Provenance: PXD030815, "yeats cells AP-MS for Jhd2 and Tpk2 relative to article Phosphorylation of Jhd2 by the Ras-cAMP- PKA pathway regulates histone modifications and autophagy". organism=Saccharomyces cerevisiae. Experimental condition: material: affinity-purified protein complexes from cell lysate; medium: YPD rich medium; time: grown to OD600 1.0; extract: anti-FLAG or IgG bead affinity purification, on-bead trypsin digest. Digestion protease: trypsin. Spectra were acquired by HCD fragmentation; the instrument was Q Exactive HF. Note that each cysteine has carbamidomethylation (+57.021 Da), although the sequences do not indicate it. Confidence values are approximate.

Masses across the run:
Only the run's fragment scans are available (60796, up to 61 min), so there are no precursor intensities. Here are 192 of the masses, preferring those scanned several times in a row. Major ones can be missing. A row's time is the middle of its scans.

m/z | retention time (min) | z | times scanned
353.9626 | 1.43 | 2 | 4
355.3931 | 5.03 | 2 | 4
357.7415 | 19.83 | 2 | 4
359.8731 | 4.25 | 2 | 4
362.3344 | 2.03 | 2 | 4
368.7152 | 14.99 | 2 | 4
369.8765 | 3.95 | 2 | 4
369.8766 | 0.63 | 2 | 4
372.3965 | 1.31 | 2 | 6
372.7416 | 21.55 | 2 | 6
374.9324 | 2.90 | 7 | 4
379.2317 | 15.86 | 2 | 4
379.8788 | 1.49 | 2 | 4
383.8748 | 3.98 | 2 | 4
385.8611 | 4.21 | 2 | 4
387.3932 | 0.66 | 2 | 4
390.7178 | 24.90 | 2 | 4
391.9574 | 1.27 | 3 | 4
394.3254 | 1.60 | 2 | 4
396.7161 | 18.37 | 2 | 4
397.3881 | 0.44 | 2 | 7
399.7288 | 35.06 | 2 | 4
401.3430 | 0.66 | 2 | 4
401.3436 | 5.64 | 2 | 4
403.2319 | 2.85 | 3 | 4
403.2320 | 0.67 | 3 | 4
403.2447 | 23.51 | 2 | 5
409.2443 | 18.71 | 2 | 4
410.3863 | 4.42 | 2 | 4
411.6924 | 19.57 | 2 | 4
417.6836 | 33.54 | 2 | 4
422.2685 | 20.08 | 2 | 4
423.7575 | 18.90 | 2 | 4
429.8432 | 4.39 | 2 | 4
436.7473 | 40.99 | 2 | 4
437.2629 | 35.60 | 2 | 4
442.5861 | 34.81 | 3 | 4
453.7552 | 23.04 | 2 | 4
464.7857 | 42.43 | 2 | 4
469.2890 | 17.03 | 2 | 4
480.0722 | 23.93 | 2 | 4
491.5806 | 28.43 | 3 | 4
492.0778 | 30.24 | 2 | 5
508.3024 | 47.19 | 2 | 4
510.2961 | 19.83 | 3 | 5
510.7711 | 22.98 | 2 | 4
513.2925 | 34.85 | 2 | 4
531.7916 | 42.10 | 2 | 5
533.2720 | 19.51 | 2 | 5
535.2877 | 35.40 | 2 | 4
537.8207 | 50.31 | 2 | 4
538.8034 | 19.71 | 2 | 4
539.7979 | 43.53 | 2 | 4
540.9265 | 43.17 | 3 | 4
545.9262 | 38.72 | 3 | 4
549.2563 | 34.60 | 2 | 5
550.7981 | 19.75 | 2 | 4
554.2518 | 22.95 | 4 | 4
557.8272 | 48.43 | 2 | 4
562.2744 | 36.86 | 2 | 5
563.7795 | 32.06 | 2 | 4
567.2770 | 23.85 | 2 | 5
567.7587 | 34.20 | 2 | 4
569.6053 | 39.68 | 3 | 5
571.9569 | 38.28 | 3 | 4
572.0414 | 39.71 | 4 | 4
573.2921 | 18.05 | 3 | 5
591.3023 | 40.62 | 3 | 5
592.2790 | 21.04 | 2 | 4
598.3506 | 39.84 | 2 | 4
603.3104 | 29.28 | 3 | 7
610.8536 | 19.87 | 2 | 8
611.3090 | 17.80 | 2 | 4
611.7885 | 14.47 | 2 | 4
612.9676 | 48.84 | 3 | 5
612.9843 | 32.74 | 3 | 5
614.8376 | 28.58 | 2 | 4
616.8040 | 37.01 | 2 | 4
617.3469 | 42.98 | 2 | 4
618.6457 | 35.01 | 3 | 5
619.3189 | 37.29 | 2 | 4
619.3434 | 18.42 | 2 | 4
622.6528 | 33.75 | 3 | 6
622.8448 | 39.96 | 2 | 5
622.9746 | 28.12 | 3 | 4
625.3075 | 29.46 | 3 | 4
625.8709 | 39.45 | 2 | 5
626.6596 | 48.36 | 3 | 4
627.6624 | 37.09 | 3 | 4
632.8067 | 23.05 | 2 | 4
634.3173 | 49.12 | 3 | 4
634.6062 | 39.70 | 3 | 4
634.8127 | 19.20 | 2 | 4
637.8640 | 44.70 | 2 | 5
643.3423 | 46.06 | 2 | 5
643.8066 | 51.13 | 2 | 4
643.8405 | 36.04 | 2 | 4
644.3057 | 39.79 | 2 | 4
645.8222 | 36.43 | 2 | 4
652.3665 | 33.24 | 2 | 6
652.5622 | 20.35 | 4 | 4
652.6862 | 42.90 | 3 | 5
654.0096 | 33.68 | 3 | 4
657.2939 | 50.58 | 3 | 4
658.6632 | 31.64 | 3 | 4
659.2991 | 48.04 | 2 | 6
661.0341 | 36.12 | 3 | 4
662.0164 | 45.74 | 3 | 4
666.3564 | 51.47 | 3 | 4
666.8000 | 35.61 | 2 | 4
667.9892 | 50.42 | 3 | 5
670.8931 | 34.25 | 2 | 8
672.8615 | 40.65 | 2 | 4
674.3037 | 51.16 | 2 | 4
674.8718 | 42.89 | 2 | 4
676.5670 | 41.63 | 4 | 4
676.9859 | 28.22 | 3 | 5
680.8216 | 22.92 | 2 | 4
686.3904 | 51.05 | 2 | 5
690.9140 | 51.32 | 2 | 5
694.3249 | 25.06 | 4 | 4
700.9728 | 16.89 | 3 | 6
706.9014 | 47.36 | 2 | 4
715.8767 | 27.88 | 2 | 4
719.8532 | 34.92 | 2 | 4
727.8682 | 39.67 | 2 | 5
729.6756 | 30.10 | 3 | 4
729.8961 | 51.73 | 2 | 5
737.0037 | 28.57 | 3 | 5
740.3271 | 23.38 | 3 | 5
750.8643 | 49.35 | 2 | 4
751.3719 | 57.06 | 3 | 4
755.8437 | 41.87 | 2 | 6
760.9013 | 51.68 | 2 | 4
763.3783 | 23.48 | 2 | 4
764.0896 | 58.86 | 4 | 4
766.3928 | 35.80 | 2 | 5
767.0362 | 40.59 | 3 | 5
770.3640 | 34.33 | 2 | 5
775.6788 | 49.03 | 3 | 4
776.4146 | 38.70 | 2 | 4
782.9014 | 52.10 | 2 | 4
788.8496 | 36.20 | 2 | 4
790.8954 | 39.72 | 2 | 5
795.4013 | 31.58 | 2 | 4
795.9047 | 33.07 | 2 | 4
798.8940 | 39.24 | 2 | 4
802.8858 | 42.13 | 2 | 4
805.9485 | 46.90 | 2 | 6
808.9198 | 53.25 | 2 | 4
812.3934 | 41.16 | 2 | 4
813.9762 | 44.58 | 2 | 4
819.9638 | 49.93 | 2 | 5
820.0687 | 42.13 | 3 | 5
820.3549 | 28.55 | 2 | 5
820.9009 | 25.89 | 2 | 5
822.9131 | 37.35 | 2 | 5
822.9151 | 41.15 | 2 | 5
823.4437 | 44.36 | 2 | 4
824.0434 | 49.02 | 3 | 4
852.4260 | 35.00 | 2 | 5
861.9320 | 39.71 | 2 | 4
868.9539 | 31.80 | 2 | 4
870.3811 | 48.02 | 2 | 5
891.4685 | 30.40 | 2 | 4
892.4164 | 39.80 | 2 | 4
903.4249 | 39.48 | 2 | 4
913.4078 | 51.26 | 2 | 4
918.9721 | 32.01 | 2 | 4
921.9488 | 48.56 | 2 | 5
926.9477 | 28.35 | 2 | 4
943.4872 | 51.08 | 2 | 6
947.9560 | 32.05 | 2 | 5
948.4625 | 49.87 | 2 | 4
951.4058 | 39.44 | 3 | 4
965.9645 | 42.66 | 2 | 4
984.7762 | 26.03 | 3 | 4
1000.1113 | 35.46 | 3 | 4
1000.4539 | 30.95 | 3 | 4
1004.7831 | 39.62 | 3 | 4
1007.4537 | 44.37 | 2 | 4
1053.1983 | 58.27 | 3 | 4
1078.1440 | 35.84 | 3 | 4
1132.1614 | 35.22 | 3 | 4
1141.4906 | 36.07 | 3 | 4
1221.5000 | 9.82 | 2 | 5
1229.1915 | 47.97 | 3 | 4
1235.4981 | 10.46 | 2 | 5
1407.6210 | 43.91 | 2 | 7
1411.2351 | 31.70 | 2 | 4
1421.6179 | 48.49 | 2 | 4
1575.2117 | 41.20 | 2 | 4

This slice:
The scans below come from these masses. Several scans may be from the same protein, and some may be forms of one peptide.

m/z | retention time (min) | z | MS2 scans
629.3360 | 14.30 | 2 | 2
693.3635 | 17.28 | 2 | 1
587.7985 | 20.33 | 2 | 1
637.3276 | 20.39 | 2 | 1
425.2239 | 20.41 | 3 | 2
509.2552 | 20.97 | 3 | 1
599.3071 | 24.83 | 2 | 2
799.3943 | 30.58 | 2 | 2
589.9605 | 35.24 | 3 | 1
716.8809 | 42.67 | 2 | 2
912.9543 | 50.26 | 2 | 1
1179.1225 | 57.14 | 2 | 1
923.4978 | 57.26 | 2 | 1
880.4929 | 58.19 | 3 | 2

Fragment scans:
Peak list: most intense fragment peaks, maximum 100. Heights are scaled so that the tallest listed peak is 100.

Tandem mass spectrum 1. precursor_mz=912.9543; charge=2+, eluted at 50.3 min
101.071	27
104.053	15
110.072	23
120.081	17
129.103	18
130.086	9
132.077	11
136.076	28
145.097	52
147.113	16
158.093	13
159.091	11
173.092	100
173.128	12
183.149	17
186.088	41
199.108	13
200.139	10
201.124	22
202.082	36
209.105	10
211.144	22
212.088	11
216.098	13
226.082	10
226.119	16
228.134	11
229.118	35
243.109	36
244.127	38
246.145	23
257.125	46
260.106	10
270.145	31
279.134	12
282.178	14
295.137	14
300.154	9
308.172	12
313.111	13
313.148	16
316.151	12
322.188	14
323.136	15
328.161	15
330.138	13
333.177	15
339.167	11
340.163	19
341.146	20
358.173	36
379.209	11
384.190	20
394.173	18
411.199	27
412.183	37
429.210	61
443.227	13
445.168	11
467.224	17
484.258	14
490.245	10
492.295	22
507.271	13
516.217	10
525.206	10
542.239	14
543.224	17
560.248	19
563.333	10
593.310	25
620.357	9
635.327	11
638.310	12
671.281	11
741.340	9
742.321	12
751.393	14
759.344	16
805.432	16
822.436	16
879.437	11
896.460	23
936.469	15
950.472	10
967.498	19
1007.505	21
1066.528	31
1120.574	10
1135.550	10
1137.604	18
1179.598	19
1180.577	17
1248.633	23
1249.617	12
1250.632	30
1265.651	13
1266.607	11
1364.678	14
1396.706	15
Ions assigned:
246.145  y2
333.177  y3
896.460  y8
967.498  y9
1137.604  y11
1265.651  y12
1396.706  y13
173.092  b2
244.127  b3
358.173  b4
429.210  b5
560.248  b6
759.344  b8
1179.598  b12
1250.632  b13
1364.678  b14
228.134  y2-18
229.118  y2-17
316.151  y3-17
443.227  y4-18
879.437  y8-17
950.472  y9-17
1120.574  y11-17
1248.633  y12-17
226.119  b3-18
340.163  b4-18
341.146  b4-17
411.199  b5-18
412.183  b5-17
542.239  b6-18
543.224  b6-17
671.281  b7-17
741.340  b8-18
742.321  b8-17
145.097  a2
158.093  internal AN-28
186.088  internal AN
202.082  internal SN
209.105  internal AH
216.098  internal QS
243.109  internal NQ
257.125  internal AAN
260.106  internal MQ
308.172  internal VAH
322.188  internal AHI
328.161  internal AANA
379.209  internal AVAH
101.071  Imm-Q
104.053  Imm-M
110.072  Imm-H
Best match: TAANAMQAVAHIANQSNL
How sure: 0.99
Source protein: Elongation factor 3A (YEF3, P16521)

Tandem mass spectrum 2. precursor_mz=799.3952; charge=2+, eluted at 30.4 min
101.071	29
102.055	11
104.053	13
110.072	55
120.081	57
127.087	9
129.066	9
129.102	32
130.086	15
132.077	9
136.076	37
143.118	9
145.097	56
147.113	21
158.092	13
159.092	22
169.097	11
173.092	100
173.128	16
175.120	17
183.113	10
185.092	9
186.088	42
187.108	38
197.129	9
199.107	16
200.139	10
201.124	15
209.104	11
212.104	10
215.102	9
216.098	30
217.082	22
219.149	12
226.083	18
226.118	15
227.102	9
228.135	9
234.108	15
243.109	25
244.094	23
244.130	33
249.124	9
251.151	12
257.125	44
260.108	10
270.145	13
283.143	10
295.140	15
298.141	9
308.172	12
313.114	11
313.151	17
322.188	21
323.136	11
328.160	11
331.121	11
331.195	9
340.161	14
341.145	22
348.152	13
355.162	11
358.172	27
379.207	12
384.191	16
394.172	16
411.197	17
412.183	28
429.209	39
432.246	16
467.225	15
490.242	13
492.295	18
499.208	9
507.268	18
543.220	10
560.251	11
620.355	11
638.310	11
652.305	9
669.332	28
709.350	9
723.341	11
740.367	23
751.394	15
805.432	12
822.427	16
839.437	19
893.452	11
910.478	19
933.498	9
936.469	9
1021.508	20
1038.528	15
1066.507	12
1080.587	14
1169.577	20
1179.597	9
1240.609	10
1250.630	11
Compared with scan 1, the neutral mass is about 227.12 Da lighter. Shared peaks include that scan's b2, b3, b4, b5, b6, b12 and b13. Moved by the same mass: scan 1's y8 to 669.332 (y6 here), y9 to 740.367 (y7 here), y11 to 910.478 (y9 here), y12 to 1038.528 (y10 here), y13 to 1169.577 (y11 here).
Ions assigned:
234.108  y2
348.152  y3
669.332  y6
740.367  y7
839.437  y8
910.478  y9
1038.528  y10
1169.577  y11
1240.609  y12
173.092  b2
244.130  b3
358.172  b4
429.209  b5
560.251  b6
1066.507  b11
1179.597  b12
1250.630  b13
216.098  y2-18
217.082  y2-17
331.121  y3-17
652.305  y6-17
723.341  y7-17
893.452  y9-17
1021.508  y10-17
226.118  b3-18
340.161  b4-18
341.145  b4-17
411.197  b5-18
412.183  b5-17
543.220  b6-17
145.097  a2
158.092  internal AN-28
186.088  internal AN
209.104  internal AH
243.109  internal NQ
251.151  internal HI
257.125  internal AAN
260.108  internal MQ
308.172  internal VAH
322.188  internal AHI
328.160  internal AANA
379.207  internal AVAH
101.071  Imm-Q
104.053  Imm-M
110.072  Imm-H
Best match: TAANAMQAVAHIANQS
How sure: 0.90
Source protein: Elongation factor 3A (YEF3, P16521)

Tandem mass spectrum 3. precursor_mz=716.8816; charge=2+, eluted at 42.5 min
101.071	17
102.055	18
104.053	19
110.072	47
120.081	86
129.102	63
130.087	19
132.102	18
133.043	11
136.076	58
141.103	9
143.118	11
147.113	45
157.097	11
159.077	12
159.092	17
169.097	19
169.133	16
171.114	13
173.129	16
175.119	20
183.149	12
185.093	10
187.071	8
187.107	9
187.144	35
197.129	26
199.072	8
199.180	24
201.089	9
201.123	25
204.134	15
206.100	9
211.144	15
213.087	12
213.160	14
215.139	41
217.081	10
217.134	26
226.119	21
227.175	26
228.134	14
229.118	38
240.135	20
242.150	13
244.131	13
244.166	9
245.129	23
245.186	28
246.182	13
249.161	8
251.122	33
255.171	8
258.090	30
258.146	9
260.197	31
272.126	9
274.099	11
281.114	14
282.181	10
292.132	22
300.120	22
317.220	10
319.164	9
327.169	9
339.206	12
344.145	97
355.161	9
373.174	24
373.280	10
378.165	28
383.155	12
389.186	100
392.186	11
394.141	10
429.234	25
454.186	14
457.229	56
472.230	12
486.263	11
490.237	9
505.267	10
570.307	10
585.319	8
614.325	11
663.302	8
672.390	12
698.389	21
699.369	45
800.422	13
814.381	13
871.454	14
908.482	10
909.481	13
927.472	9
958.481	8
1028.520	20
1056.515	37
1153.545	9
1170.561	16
Ions assigned:
132.102  y1
245.186  y2
244.131  b2
373.174  b3
486.263  b4
614.325  b5
800.422  b7
871.454  b8
958.481  b9
227.175  y2-18
226.119  b2-18
355.161  b3-18
1170.561  b11-18
101.071  Imm-Q
102.055  Imm-E
Best match: DKEIQSVASETLI
How sure: 0.90
Source protein: Elongation factor 3A (YEF3, P16521)

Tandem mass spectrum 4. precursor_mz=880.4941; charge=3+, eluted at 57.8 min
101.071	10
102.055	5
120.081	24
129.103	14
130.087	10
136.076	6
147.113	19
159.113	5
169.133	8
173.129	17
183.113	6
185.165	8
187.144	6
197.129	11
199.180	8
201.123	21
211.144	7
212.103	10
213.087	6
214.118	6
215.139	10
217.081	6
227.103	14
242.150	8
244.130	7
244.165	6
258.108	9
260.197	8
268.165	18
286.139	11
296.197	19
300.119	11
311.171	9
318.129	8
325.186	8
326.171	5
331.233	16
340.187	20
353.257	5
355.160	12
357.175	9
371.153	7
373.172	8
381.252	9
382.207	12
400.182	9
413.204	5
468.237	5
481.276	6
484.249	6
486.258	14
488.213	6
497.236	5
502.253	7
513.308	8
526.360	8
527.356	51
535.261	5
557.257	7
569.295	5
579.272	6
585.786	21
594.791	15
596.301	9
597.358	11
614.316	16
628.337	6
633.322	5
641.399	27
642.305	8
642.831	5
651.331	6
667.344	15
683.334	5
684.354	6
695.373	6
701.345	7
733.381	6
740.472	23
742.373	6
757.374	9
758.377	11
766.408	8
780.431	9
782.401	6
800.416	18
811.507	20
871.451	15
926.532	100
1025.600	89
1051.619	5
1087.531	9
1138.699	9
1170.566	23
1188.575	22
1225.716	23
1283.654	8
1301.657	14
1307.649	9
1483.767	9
Against scan 3, the neutral mass is about 1206.71 Da heavier. Recurring here: scan 3's b2, b3, b4, b5, b7 and b8.
Ions assigned:
147.113  y1
260.197  y2
331.233  y3
527.356  y5
641.399  y6
740.472  y7
811.507  y8
926.532  y9
1025.600  y10
513.308  y10^2+
1225.716  y12
244.130  b2
373.172  b3
486.258  b4
614.316  b5
701.345  b6
800.416  b7
871.451  b8
1087.531  b10
1188.575  b11
594.791  b11^2+
1301.657  b12
651.331  b12^2+
129.103  y1-18
130.087  y1-17
227.103  b2-17
355.160  b3-18
596.301  b5-18
683.334  b6-18
782.401  b7-18
535.261  b10-18^2+
1170.566  b11-18
585.786  b11-18^2+
1283.654  b12-18
1483.767  b14-18
169.133  internal PV-28
173.129  internal IS-28
183.113  internal IS-18
187.144  internal TL-28
197.129  internal PV
201.123  internal IS
212.103  internal NP
214.118  internal VN
215.139  internal TL
217.081  internal SE
242.150  internal IQ
268.165  internal PVA
286.139  internal VN(+0.98)A
300.119  internal SET-18
311.171  internal VNP
318.129  internal SET
381.252  internal PVAI
382.207  internal AVNP
400.182  internal N(+0.98)AVN
101.071  Imm-Q
102.055  Imm-E
Best match: DKEIQSVASETLISIVN(+0.98)AVNPVAIK
How sure: 0.90
Source protein: Elongation factor 3A (YEF3, P16521)

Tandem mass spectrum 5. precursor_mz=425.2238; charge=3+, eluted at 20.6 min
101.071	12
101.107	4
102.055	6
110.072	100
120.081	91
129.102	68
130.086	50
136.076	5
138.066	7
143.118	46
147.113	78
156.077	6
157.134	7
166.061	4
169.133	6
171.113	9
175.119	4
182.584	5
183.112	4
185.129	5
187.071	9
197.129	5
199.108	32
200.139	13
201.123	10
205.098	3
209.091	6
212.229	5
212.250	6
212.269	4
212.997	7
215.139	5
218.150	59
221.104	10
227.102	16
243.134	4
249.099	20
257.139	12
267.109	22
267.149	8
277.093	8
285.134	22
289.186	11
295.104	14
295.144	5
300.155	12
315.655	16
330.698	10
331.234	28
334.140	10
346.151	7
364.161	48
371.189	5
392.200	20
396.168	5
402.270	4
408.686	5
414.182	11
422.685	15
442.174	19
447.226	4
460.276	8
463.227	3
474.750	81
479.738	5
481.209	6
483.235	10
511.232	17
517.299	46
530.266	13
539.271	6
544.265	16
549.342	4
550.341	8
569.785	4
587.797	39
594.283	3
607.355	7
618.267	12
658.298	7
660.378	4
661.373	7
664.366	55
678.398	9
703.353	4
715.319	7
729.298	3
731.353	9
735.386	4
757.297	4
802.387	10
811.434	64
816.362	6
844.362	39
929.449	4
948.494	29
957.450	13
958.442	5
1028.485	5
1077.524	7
Ions assigned:
147.113  y1
218.150  y2
331.234  y3
460.276  y4
517.299  y5
664.366  y6
811.434  y7
948.494  y8
474.750  y8^2+
539.271  y9^2+
587.797  y10^2+
392.200  y10^3+
197.129  b2
463.227  b4
129.102  y1-18
130.086  y1-17
200.139  y2-18
201.123  y2-17
530.266  y9-18^2+
169.133  a2
157.134  internal LA-28
185.129  internal LA
187.071  internal GE
199.108  internal PE-28
205.098  internal FG
209.091  internal PE-18
215.139  internal EL-28
227.102  internal PE
243.134  internal EL
249.099  internal EH-18
257.139  internal HF-28
267.109  internal EH
267.149  internal FF-28
285.134  internal HF
295.144  internal FF
300.155  internal GEL
334.140  internal FGE
346.151  internal PEH-18
364.161  internal PEH
447.226  internal FGEL
481.209  internal FFGE
511.232  internal PEHF
658.298  internal PEHFF
715.319  internal PEHFFG
101.107  Imm-K
102.055  Imm-E
110.072  Imm-H
120.081  Imm-F
Best match: VPEHFFGELAK
How sure: 0.99
Source protein: Elongation factor 3A (YEF3, P16521)

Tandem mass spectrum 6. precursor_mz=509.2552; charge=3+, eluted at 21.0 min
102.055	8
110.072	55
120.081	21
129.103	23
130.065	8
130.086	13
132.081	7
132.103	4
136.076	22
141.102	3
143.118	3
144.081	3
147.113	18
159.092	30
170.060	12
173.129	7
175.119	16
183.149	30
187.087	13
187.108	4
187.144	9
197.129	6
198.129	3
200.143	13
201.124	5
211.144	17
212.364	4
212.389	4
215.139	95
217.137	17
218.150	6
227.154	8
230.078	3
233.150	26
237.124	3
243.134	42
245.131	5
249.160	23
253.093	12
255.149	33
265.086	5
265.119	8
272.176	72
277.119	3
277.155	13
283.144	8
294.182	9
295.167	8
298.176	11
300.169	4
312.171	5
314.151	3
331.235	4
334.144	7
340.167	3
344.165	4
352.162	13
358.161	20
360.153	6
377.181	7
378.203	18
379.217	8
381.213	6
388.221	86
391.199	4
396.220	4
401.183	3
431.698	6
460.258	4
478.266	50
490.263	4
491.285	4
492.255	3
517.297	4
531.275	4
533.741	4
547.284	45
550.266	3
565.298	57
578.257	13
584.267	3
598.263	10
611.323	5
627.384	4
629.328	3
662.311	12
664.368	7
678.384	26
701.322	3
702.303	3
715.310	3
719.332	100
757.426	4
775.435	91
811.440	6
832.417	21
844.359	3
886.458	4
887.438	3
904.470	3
Against scan 5, the neutral mass is about 252.09 Da heavier. Shared peaks include scan 5's y1, y2, y3, y5, y6 and y7. Shifted by that mass: scan 5's b4 to 715.310 (b6 here).
Ions assigned:
147.113  y1
218.150  y2
331.235  y3
517.297  y5
664.368  y6
811.440  y7
253.093  b2
352.162  b3
578.257  b5
715.310  b6
358.161  b6^2+
431.698  b7^2+
533.741  b9^2+
598.263  b10^2+
129.103  y1-18
130.086  y1-17
201.124  y2-17
550.266  a5
102.055  Imm-E
110.072  Imm-H
120.081  Imm-F
Best match: HDVPEHFFGELAK
How sure: 0.90
Source protein: Elongation factor 3A (YEF3, P16521)

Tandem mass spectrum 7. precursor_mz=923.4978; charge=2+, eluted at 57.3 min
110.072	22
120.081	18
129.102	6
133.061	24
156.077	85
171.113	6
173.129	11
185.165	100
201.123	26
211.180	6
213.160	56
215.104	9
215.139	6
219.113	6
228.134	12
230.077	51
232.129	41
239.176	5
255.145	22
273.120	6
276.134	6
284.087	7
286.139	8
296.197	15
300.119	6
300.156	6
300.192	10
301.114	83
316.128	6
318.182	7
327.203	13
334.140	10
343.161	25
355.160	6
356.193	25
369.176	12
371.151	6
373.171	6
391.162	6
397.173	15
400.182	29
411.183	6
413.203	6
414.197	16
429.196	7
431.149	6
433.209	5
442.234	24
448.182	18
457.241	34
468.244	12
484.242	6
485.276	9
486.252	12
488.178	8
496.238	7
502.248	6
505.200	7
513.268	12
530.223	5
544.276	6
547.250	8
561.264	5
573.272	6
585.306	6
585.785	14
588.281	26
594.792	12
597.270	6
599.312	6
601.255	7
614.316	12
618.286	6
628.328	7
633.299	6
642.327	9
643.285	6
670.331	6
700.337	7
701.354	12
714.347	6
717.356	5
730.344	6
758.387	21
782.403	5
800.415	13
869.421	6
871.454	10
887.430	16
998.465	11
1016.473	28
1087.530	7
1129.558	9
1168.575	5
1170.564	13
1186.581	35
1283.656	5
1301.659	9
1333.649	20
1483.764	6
Against scan 3, the neutral mass is about 413.23 Da heavier. The peaks in common include scan 3's b3, b4, b5, b7 and b8.
Ions assigned:
133.061  y1
232.129  y2
373.171  b3
486.252  b4
614.316  b5
701.354  b6
800.415  b7
871.454  b8
1087.530  b10
594.792  b11^2+
1301.659  b12
215.104  y2-17
327.203  y3-18
355.160  b3-18
468.244  b4-18
782.403  b7-18
1170.564  b11-18
585.785  b11-18^2+
1283.656  b12-18
642.327  b12-18^2+
1483.764  b14-18
Best match: DKEIQSVASETLISIVN
How sure: 0.99
Source protein: Elongation factor 3A (YEF3, P16521)

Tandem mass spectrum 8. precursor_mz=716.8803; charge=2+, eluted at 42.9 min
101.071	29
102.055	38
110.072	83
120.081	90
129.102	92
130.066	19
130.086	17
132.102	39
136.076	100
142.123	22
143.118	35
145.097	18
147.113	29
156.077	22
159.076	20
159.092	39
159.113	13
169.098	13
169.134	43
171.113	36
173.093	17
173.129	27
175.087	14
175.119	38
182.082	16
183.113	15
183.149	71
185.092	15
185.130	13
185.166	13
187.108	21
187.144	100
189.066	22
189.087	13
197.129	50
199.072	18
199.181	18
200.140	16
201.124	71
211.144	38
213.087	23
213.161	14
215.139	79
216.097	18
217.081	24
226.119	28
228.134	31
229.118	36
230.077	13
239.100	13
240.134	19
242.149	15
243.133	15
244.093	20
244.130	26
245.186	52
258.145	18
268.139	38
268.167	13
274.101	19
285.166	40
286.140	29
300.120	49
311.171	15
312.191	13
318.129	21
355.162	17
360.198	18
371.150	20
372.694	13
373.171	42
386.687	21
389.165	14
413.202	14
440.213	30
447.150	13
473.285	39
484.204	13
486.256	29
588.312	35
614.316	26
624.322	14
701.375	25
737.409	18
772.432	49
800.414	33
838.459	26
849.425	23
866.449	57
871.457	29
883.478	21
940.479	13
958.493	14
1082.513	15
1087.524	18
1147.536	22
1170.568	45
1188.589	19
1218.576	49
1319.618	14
Same precursor as scan 3 and at about the same time. Shared peaks include that scan's b3, b4, b5, b7, b8, b9, y1 and y2.
Ions assigned:
132.102  y1
245.186  y2
244.130  b2
373.171  b3
486.256  b4
614.316  b5
800.414  b7
871.457  b8
958.493  b9
1087.524  b10
1188.589  b11
226.119  b2-18
355.162  b3-18
940.479  b9-18
1170.568  b11-18
101.071  Imm-Q
102.055  Imm-E
Best match: DKEIQSVASETLI
How sure: 0.90
Source protein: Elongation factor 3A (YEF3, P16521)

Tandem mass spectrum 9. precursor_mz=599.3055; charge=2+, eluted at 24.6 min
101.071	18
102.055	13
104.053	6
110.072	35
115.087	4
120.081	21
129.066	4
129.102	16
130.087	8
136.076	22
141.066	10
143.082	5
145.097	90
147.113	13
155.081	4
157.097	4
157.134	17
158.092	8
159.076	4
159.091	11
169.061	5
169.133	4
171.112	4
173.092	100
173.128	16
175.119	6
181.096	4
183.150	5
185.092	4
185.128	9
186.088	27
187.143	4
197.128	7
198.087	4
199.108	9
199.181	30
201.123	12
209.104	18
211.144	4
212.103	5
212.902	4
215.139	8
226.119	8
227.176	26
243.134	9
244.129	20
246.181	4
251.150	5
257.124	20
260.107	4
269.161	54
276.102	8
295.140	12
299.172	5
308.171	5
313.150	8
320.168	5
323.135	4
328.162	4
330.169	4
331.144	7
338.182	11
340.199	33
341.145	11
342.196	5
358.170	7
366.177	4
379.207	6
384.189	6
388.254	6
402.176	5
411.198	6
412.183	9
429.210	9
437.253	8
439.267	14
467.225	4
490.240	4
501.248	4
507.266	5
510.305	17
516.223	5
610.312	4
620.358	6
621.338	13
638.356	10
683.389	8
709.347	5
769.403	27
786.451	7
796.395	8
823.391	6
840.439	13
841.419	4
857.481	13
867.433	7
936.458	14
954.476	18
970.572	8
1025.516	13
Compared with scan 2, the neutral mass is about 400.18 Da lighter. Shared peaks include scan 2's b2, b3, b4 and b5. Moved by the same mass: scan 2's y6 to 269.161 (y2 here), y8 to 439.267 (y4 here), y9 to 510.305 (y5 here), y10 to 638.356 (y6 here), y11 to 769.403 (y7 here).
Ions assigned:
269.161  y2
340.199  y3
439.267  y4
510.305  y5
638.356  y6
769.403  y7
840.439  y8
954.476  y9
1025.516  y10
173.092  b2
244.129  b3
358.170  b4
429.210  b5
251.150  y2-18
621.338  y6-17
155.081  b2-18
226.119  b3-18
341.145  b4-17
411.198  b5-18
412.183  b5-17
145.097  a2
115.087  internal AA-28
143.082  internal AA
158.092  internal AN-28
171.112  internal AV
186.088  internal AN
209.104  internal AH
257.124  internal AAN
260.107  internal MQ
299.172  internal QAV
308.171  internal VAH
328.162  internal AANA
331.144  internal AMQ
379.207  internal AVAH
101.071  Imm-Q
104.053  Imm-M
110.072  Imm-H
Best match: TAANAMQAVAHI
How sure: 0.99
Source protein: Elongation factor 3A (YEF3, P16521)

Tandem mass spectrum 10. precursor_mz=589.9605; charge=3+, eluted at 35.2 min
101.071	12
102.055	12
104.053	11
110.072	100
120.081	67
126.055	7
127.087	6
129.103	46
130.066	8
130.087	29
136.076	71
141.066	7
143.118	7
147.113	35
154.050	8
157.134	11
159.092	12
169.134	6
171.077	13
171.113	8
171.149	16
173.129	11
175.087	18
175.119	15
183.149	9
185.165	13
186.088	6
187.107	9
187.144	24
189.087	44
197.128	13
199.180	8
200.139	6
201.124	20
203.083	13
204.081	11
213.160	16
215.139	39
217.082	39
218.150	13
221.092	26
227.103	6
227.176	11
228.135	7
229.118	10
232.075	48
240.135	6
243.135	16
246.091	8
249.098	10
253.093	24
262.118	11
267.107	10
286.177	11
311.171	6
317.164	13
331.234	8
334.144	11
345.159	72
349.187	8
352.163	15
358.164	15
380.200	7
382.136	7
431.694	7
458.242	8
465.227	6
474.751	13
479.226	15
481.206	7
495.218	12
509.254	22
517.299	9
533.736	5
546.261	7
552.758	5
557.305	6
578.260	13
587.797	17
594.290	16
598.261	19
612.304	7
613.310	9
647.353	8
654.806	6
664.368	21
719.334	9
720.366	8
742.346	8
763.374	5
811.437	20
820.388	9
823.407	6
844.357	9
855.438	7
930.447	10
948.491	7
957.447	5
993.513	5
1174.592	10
Against scan 6, this peptide measures about 242.12 Da heavier. Shared peaks include scan 6's y1, y2, y3, y5, y6 and y7. Shifted by that mass, divided by the ion's charge: scan 6's b2 to 495.218 (b4 here), b3 to 594.290 (b5 here), b5 to 820.388 (b7 here), b6 to 957.447 (b8 here), b6^2+ to 479.226 (b8^2+ here).
Ions assigned:
147.113  y1
218.150  y2
331.234  y3
517.299  y5
664.368  y6
811.437  y7
948.491  y8
474.751  y8^2+
1174.592  y10
587.797  y10^2+
763.374  y13^2+
509.254  y13^3+
243.135  b2
495.218  b4
594.290  b5
820.388  b7
957.447  b8
479.226  b8^2+
552.758  b9^2+
654.806  b11^2+
719.334  b12^2+
129.103  y1-18
130.087  y1-17
200.139  y2-18
201.124  y2-17
215.139  a2
352.163  internal HDV
382.136  internal EHD
481.206  internal EHDV
102.055  Imm-E
110.072  Imm-H
120.081  Imm-F
Best match: IEHDVPEHFFGELAK
How sure: 0.99
Source protein: Elongation factor 3A (YEF3, P16521)

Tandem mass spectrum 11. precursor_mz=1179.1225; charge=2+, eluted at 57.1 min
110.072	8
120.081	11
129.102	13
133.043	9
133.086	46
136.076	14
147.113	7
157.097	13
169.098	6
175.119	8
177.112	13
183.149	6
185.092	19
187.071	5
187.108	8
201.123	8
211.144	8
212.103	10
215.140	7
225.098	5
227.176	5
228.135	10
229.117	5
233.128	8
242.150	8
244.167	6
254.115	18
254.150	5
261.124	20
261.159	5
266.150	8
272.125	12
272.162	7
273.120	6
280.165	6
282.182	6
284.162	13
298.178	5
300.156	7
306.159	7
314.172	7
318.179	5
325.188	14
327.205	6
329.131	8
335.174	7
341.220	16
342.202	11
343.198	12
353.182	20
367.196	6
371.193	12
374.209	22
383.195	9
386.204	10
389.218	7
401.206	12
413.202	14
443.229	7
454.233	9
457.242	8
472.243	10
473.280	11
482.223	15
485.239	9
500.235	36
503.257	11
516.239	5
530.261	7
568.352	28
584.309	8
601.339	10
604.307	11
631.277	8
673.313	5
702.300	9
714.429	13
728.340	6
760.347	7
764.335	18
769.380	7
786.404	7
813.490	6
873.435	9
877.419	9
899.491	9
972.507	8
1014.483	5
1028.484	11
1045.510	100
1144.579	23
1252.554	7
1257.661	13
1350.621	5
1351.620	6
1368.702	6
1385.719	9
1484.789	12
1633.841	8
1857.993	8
Ions assigned:
147.113  y1
261.159  y2
318.179  y3
389.218  y4
503.257  y5
604.307  y6
764.335  y7
877.419  y8
1045.510  y10
1144.579  y11
1257.661  y12
1385.719  y13
1484.789  y14
1857.993  y17
185.092  b2
272.125  b3
371.193  b4
500.235  b5
760.347  b7
873.435  b8
972.507  b9
129.102  y1-18
1028.484  y10-17
1368.702  y13-17
254.115  b3-18
353.182  b4-18
482.223  b5-18
157.097  a2
343.198  a4
472.243  a5
266.150  internal PSV-18
282.182  internal PAI
284.162  internal PSV
341.220  internal IVQ
374.209  internal PYI
413.202  internal PSVE
473.280  internal PYIV
601.339  internal PYIVQ
133.043  Imm-C(cam)
136.076  Imm-Y
Best match: SPSVEPYIVQLVPAICTNAGNK
How sure: 0.90
Source protein: Elongation factor 3A (YEF3, P16521)

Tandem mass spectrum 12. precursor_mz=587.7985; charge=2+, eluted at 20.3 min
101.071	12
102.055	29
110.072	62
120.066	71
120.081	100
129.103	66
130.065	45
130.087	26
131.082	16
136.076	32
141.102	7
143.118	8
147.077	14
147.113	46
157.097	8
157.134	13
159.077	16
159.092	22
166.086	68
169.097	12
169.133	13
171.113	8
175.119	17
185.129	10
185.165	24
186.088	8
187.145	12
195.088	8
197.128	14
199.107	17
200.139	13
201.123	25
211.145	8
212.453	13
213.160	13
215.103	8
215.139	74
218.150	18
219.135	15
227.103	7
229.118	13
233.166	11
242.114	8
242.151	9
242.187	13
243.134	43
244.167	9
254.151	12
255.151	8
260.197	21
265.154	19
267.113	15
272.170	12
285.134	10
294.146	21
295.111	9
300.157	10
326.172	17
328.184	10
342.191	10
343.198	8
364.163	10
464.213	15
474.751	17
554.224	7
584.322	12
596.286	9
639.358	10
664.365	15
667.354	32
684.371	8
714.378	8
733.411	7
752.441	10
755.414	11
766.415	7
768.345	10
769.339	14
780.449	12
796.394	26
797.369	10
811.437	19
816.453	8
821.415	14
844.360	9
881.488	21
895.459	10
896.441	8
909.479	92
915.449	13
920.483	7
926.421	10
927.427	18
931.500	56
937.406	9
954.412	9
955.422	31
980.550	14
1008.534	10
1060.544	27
Against scan 5, this peptide measures about 99.07 Da lighter. Recurring here: scan 5's y1, y2, y6, y7 and y8^2+. Shifted by that mass: scan 5's b4 to 364.163 (b3 here).
Ions assigned:
147.113  y1
218.150  y2
664.365  y6
811.437  y7
474.751  y8^2+
227.103  b2
364.163  b3
844.360  b7
129.103  y1-18
130.087  y1-17
200.139  y2-18
201.123  y2-17
199.107  a2
102.055  Imm-E
110.072  Imm-H
120.081  Imm-F
Best match: PEHFFGELAK
How sure: 0.85
Competing matches: anything else 0.15
Source protein: Elongation factor 3A (YEF3, P16521)

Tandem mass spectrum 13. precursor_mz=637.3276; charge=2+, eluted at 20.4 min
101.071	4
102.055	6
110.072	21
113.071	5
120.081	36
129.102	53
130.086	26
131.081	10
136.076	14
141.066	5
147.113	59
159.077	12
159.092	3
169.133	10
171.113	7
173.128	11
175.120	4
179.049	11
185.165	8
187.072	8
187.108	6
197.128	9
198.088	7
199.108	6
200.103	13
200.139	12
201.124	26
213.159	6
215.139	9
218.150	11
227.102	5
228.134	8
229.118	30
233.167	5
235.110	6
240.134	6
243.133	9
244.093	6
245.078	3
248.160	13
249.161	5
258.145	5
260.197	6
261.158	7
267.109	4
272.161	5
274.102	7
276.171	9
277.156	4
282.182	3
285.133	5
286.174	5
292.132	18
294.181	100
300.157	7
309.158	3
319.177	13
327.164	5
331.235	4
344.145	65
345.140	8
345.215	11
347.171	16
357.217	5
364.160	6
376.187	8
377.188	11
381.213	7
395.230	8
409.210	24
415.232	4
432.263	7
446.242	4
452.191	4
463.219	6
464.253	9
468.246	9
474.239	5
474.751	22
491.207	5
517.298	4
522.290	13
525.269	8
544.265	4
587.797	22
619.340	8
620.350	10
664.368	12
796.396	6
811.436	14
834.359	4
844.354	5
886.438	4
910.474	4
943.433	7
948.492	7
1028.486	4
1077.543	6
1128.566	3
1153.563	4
Same neutral mass as scan 5, at another charge and at about the same time. Recurring here: scan 5's y2, y3, y5, y6, y7, y8, y8^2+ and y10^2+.
Ions assigned:
147.113  y1
218.150  y2
331.235  y3
517.298  y5
664.368  y6
811.436  y7
948.492  y8
474.751  y8^2+
1077.543  y9
587.797  y10^2+
197.128  b2
943.433  b8
129.102  y1-18
130.086  y1-17
200.139  y2-18
201.124  y2-17
463.219  b8-18^2+
169.133  a2
300.157  internal GEL
364.160  internal PEH
102.055  Imm-E
110.072  Imm-H
120.081  Imm-F
Best match: VPEHFFGELAK
How sure: 0.90
Source protein: Elongation factor 3A (YEF3, P16521)

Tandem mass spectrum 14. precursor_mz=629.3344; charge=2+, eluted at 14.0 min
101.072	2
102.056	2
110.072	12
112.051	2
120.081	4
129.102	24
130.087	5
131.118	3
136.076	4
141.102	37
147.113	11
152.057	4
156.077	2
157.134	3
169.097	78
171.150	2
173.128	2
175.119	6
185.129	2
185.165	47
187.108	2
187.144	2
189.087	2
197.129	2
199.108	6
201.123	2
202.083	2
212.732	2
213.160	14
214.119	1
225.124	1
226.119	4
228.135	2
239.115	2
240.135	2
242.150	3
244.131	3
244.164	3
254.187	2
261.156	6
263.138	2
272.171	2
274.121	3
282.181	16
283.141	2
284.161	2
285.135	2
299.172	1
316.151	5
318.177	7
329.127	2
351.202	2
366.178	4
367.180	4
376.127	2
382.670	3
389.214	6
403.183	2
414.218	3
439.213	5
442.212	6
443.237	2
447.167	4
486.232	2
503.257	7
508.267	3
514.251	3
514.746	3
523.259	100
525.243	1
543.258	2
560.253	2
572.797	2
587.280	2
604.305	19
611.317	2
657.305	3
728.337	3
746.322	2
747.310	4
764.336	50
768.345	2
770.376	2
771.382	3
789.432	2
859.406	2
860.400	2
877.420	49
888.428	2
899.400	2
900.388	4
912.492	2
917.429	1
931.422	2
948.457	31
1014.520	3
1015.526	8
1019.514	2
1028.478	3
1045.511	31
Relative to scan 11, this peptide measures about 1099.58 Da lighter. The peaks in common include that scan's y2, y3, y4, y5, y6, y7, y8 and y10.
Ions assigned:
147.113  y1
261.156  y2
318.177  y3
389.214  y4
503.257  y5
604.305  y6
764.336  y7
382.670  y7^2+
877.420  y8
439.213  y8^2+
948.457  y9
1045.511  y10
523.259  y10^2+
572.797  y11^2+
213.160  b2
129.102  y1-18
130.087  y1-17
244.131  y2-17
486.232  y5-17
587.280  y6-17
746.322  y7-18
747.310  y7-17
859.406  y8-18
860.400  y8-17
931.422  y9-17
1028.478  y10-17
514.251  y10-18^2+
514.746  y10-17^2+
185.165  a2
141.102  internal PA-28
157.134  internal AI-28
169.097  internal PA
185.129  internal AI
197.129  internal VP
274.121  internal IC
282.181  internal PAI
376.127  internal CTN
442.212  internal PAIC
447.167  internal CTNA
543.258  internal PAICT
657.305  internal PAICTN
Best match: LVPAICTNAGNK
How sure: 0.99
Source protein: Elongation factor 3A (YEF3, P16521)

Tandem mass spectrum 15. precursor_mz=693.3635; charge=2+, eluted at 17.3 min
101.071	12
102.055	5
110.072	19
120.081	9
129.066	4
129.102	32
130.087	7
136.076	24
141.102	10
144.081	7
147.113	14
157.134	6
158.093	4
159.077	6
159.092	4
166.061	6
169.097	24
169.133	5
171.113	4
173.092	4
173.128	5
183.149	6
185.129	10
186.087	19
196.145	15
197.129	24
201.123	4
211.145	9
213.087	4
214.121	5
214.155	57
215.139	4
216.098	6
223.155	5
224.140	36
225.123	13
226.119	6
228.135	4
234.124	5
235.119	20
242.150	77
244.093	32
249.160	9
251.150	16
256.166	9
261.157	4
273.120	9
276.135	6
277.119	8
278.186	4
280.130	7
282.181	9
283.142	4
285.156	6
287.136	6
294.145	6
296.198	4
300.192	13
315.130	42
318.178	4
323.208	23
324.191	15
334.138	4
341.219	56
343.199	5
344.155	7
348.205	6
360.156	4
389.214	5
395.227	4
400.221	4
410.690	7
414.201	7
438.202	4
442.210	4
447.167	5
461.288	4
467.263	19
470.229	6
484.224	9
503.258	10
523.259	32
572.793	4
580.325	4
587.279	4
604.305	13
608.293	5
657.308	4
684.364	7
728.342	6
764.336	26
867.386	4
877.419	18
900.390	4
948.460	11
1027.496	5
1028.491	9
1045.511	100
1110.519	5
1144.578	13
Relative to scan 14, this peptide measures about 128.06 Da heavier. Shared peaks include scan 14's y5, y6, y7, y8, y9, y10, y10^2+ and y11^2+. Moved by the same mass: that scan's b2 to 341.219 (b3 here).
Ions assigned:
147.113  y1
261.157  y2
318.178  y3
389.214  y4
503.258  y5
604.305  y6
764.336  y7
877.419  y8
948.460  y9
1045.511  y10
523.259  y10^2+
1144.578  y11
572.793  y11^2+
242.150  b2
341.219  b3
129.102  y1-18
130.087  y1-17
587.279  y6-17
294.145  y6-17^2+
1027.496  y10-18
1028.491  y10-17
224.140  b2-18
225.123  b2-17
323.208  b3-18
324.191  b3-17
101.071  a1
214.155  a2
684.364  precursor-18^2+
129.066  internal AG
141.102  internal PA-28
157.134  internal AI-28
158.093  internal NA-28
169.097  internal PA
169.133  internal VP-28
185.129  internal AI
186.087  internal NA
197.129  internal VP
216.098  internal TN
282.181  internal PAI
287.136  internal TNA
344.155  internal TNAG
442.210  internal PAIC
447.167  internal CTNA
Best match: QLVPAICTNAGNK
How sure: 0.99
Source protein: Elongation factor 3A (YEF3, P16521)

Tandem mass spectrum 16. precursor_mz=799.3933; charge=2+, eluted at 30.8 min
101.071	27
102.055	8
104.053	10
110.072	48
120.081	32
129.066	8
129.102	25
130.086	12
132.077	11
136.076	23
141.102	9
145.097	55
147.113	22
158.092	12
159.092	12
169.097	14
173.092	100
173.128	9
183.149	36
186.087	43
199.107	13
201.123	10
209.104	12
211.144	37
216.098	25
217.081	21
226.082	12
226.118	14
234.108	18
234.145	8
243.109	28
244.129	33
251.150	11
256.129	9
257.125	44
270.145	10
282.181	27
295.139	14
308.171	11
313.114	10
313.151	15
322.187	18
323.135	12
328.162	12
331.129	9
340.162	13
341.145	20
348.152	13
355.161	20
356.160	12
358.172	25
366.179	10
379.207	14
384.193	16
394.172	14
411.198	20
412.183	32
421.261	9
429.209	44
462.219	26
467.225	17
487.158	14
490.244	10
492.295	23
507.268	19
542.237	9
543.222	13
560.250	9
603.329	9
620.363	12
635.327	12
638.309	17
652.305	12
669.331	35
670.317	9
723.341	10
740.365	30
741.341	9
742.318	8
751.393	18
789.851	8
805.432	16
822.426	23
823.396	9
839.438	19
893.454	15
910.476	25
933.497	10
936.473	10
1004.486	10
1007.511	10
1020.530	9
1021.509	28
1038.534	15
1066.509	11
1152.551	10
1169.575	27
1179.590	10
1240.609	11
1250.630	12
Same precursor as scan 2 and at about the same time. Shared peaks include scan 2's y3, y6, y7, y8, y9, y10, y11 and y12.
Ions assigned:
234.108  y2
348.152  y3
669.331  y6
740.365  y7
839.438  y8
910.476  y9
1038.534  y10
1169.575  y11
1240.609  y12
173.092  b2
244.129  b3
358.172  b4
429.209  b5
560.250  b6
1066.509  b11
1179.590  b12
1250.630  b13
216.098  y2-18
217.081  y2-17
652.305  y6-17
723.341  y7-17
893.454  y9-17
1020.530  y10-18
1021.509  y10-17
1152.551  y11-17
226.118  b3-18
340.162  b4-18
341.145  b4-17
411.198  b5-18
412.183  b5-17
542.237  b6-18
543.222  b6-17
741.341  b8-18
742.318  b8-17
145.097  a2
158.092  internal AN-28
186.087  internal AN
209.104  internal AH
243.109  internal NQ
251.150  internal HI
257.125  internal AAN
308.171  internal VAH
322.187  internal AHI
328.162  internal AANA
379.207  internal AVAH
101.071  Imm-Q
104.053  Imm-M
110.072  Imm-H
Best match: TAANAMQAVAHIANQS
How sure: 0.99
Source protein: Elongation factor 3A (YEF3, P16521)

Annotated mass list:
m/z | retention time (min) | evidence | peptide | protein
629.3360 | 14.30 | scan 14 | LVPAICTNAGNK | YEF3
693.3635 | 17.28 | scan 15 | QLVPAICTNAGNK | YEF3
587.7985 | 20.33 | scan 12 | PEHFFGELAK | YEF3
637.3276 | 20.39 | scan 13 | VPEHFFGELAK | YEF3
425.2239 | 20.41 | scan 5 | VPEHFFGELAK | YEF3
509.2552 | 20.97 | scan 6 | HDVPEHFFGELAK | YEF3
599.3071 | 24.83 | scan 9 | TAANAMQAVAHI | YEF3
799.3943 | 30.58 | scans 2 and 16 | TAANAMQAVAHIANQS | YEF3
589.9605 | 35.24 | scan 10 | IEHDVPEHFFGELAK | YEF3
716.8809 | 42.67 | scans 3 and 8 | DKEIQSVASETLI | YEF3
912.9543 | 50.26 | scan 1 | TAANAMQAVAHIANQSNL | YEF3
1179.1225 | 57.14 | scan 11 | SPSVEPYIVQLVPAICTNAGNK | YEF3
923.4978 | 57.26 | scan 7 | DKEIQSVASETLISIVN | YEF3
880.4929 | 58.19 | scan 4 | DKEIQSVASETLISIVN(+0.98)AVNPVAIK | YEF3

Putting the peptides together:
- Scans 1, 2, 3, 4, 5, 6, 7, 8, 9, 10, 11, 12, 13, 14, 15 and 16: 13 peptides of Elongation factor 3A (YEF3, P16521). These scans cover residues 42-56 and 63-127 of its 1044 residues.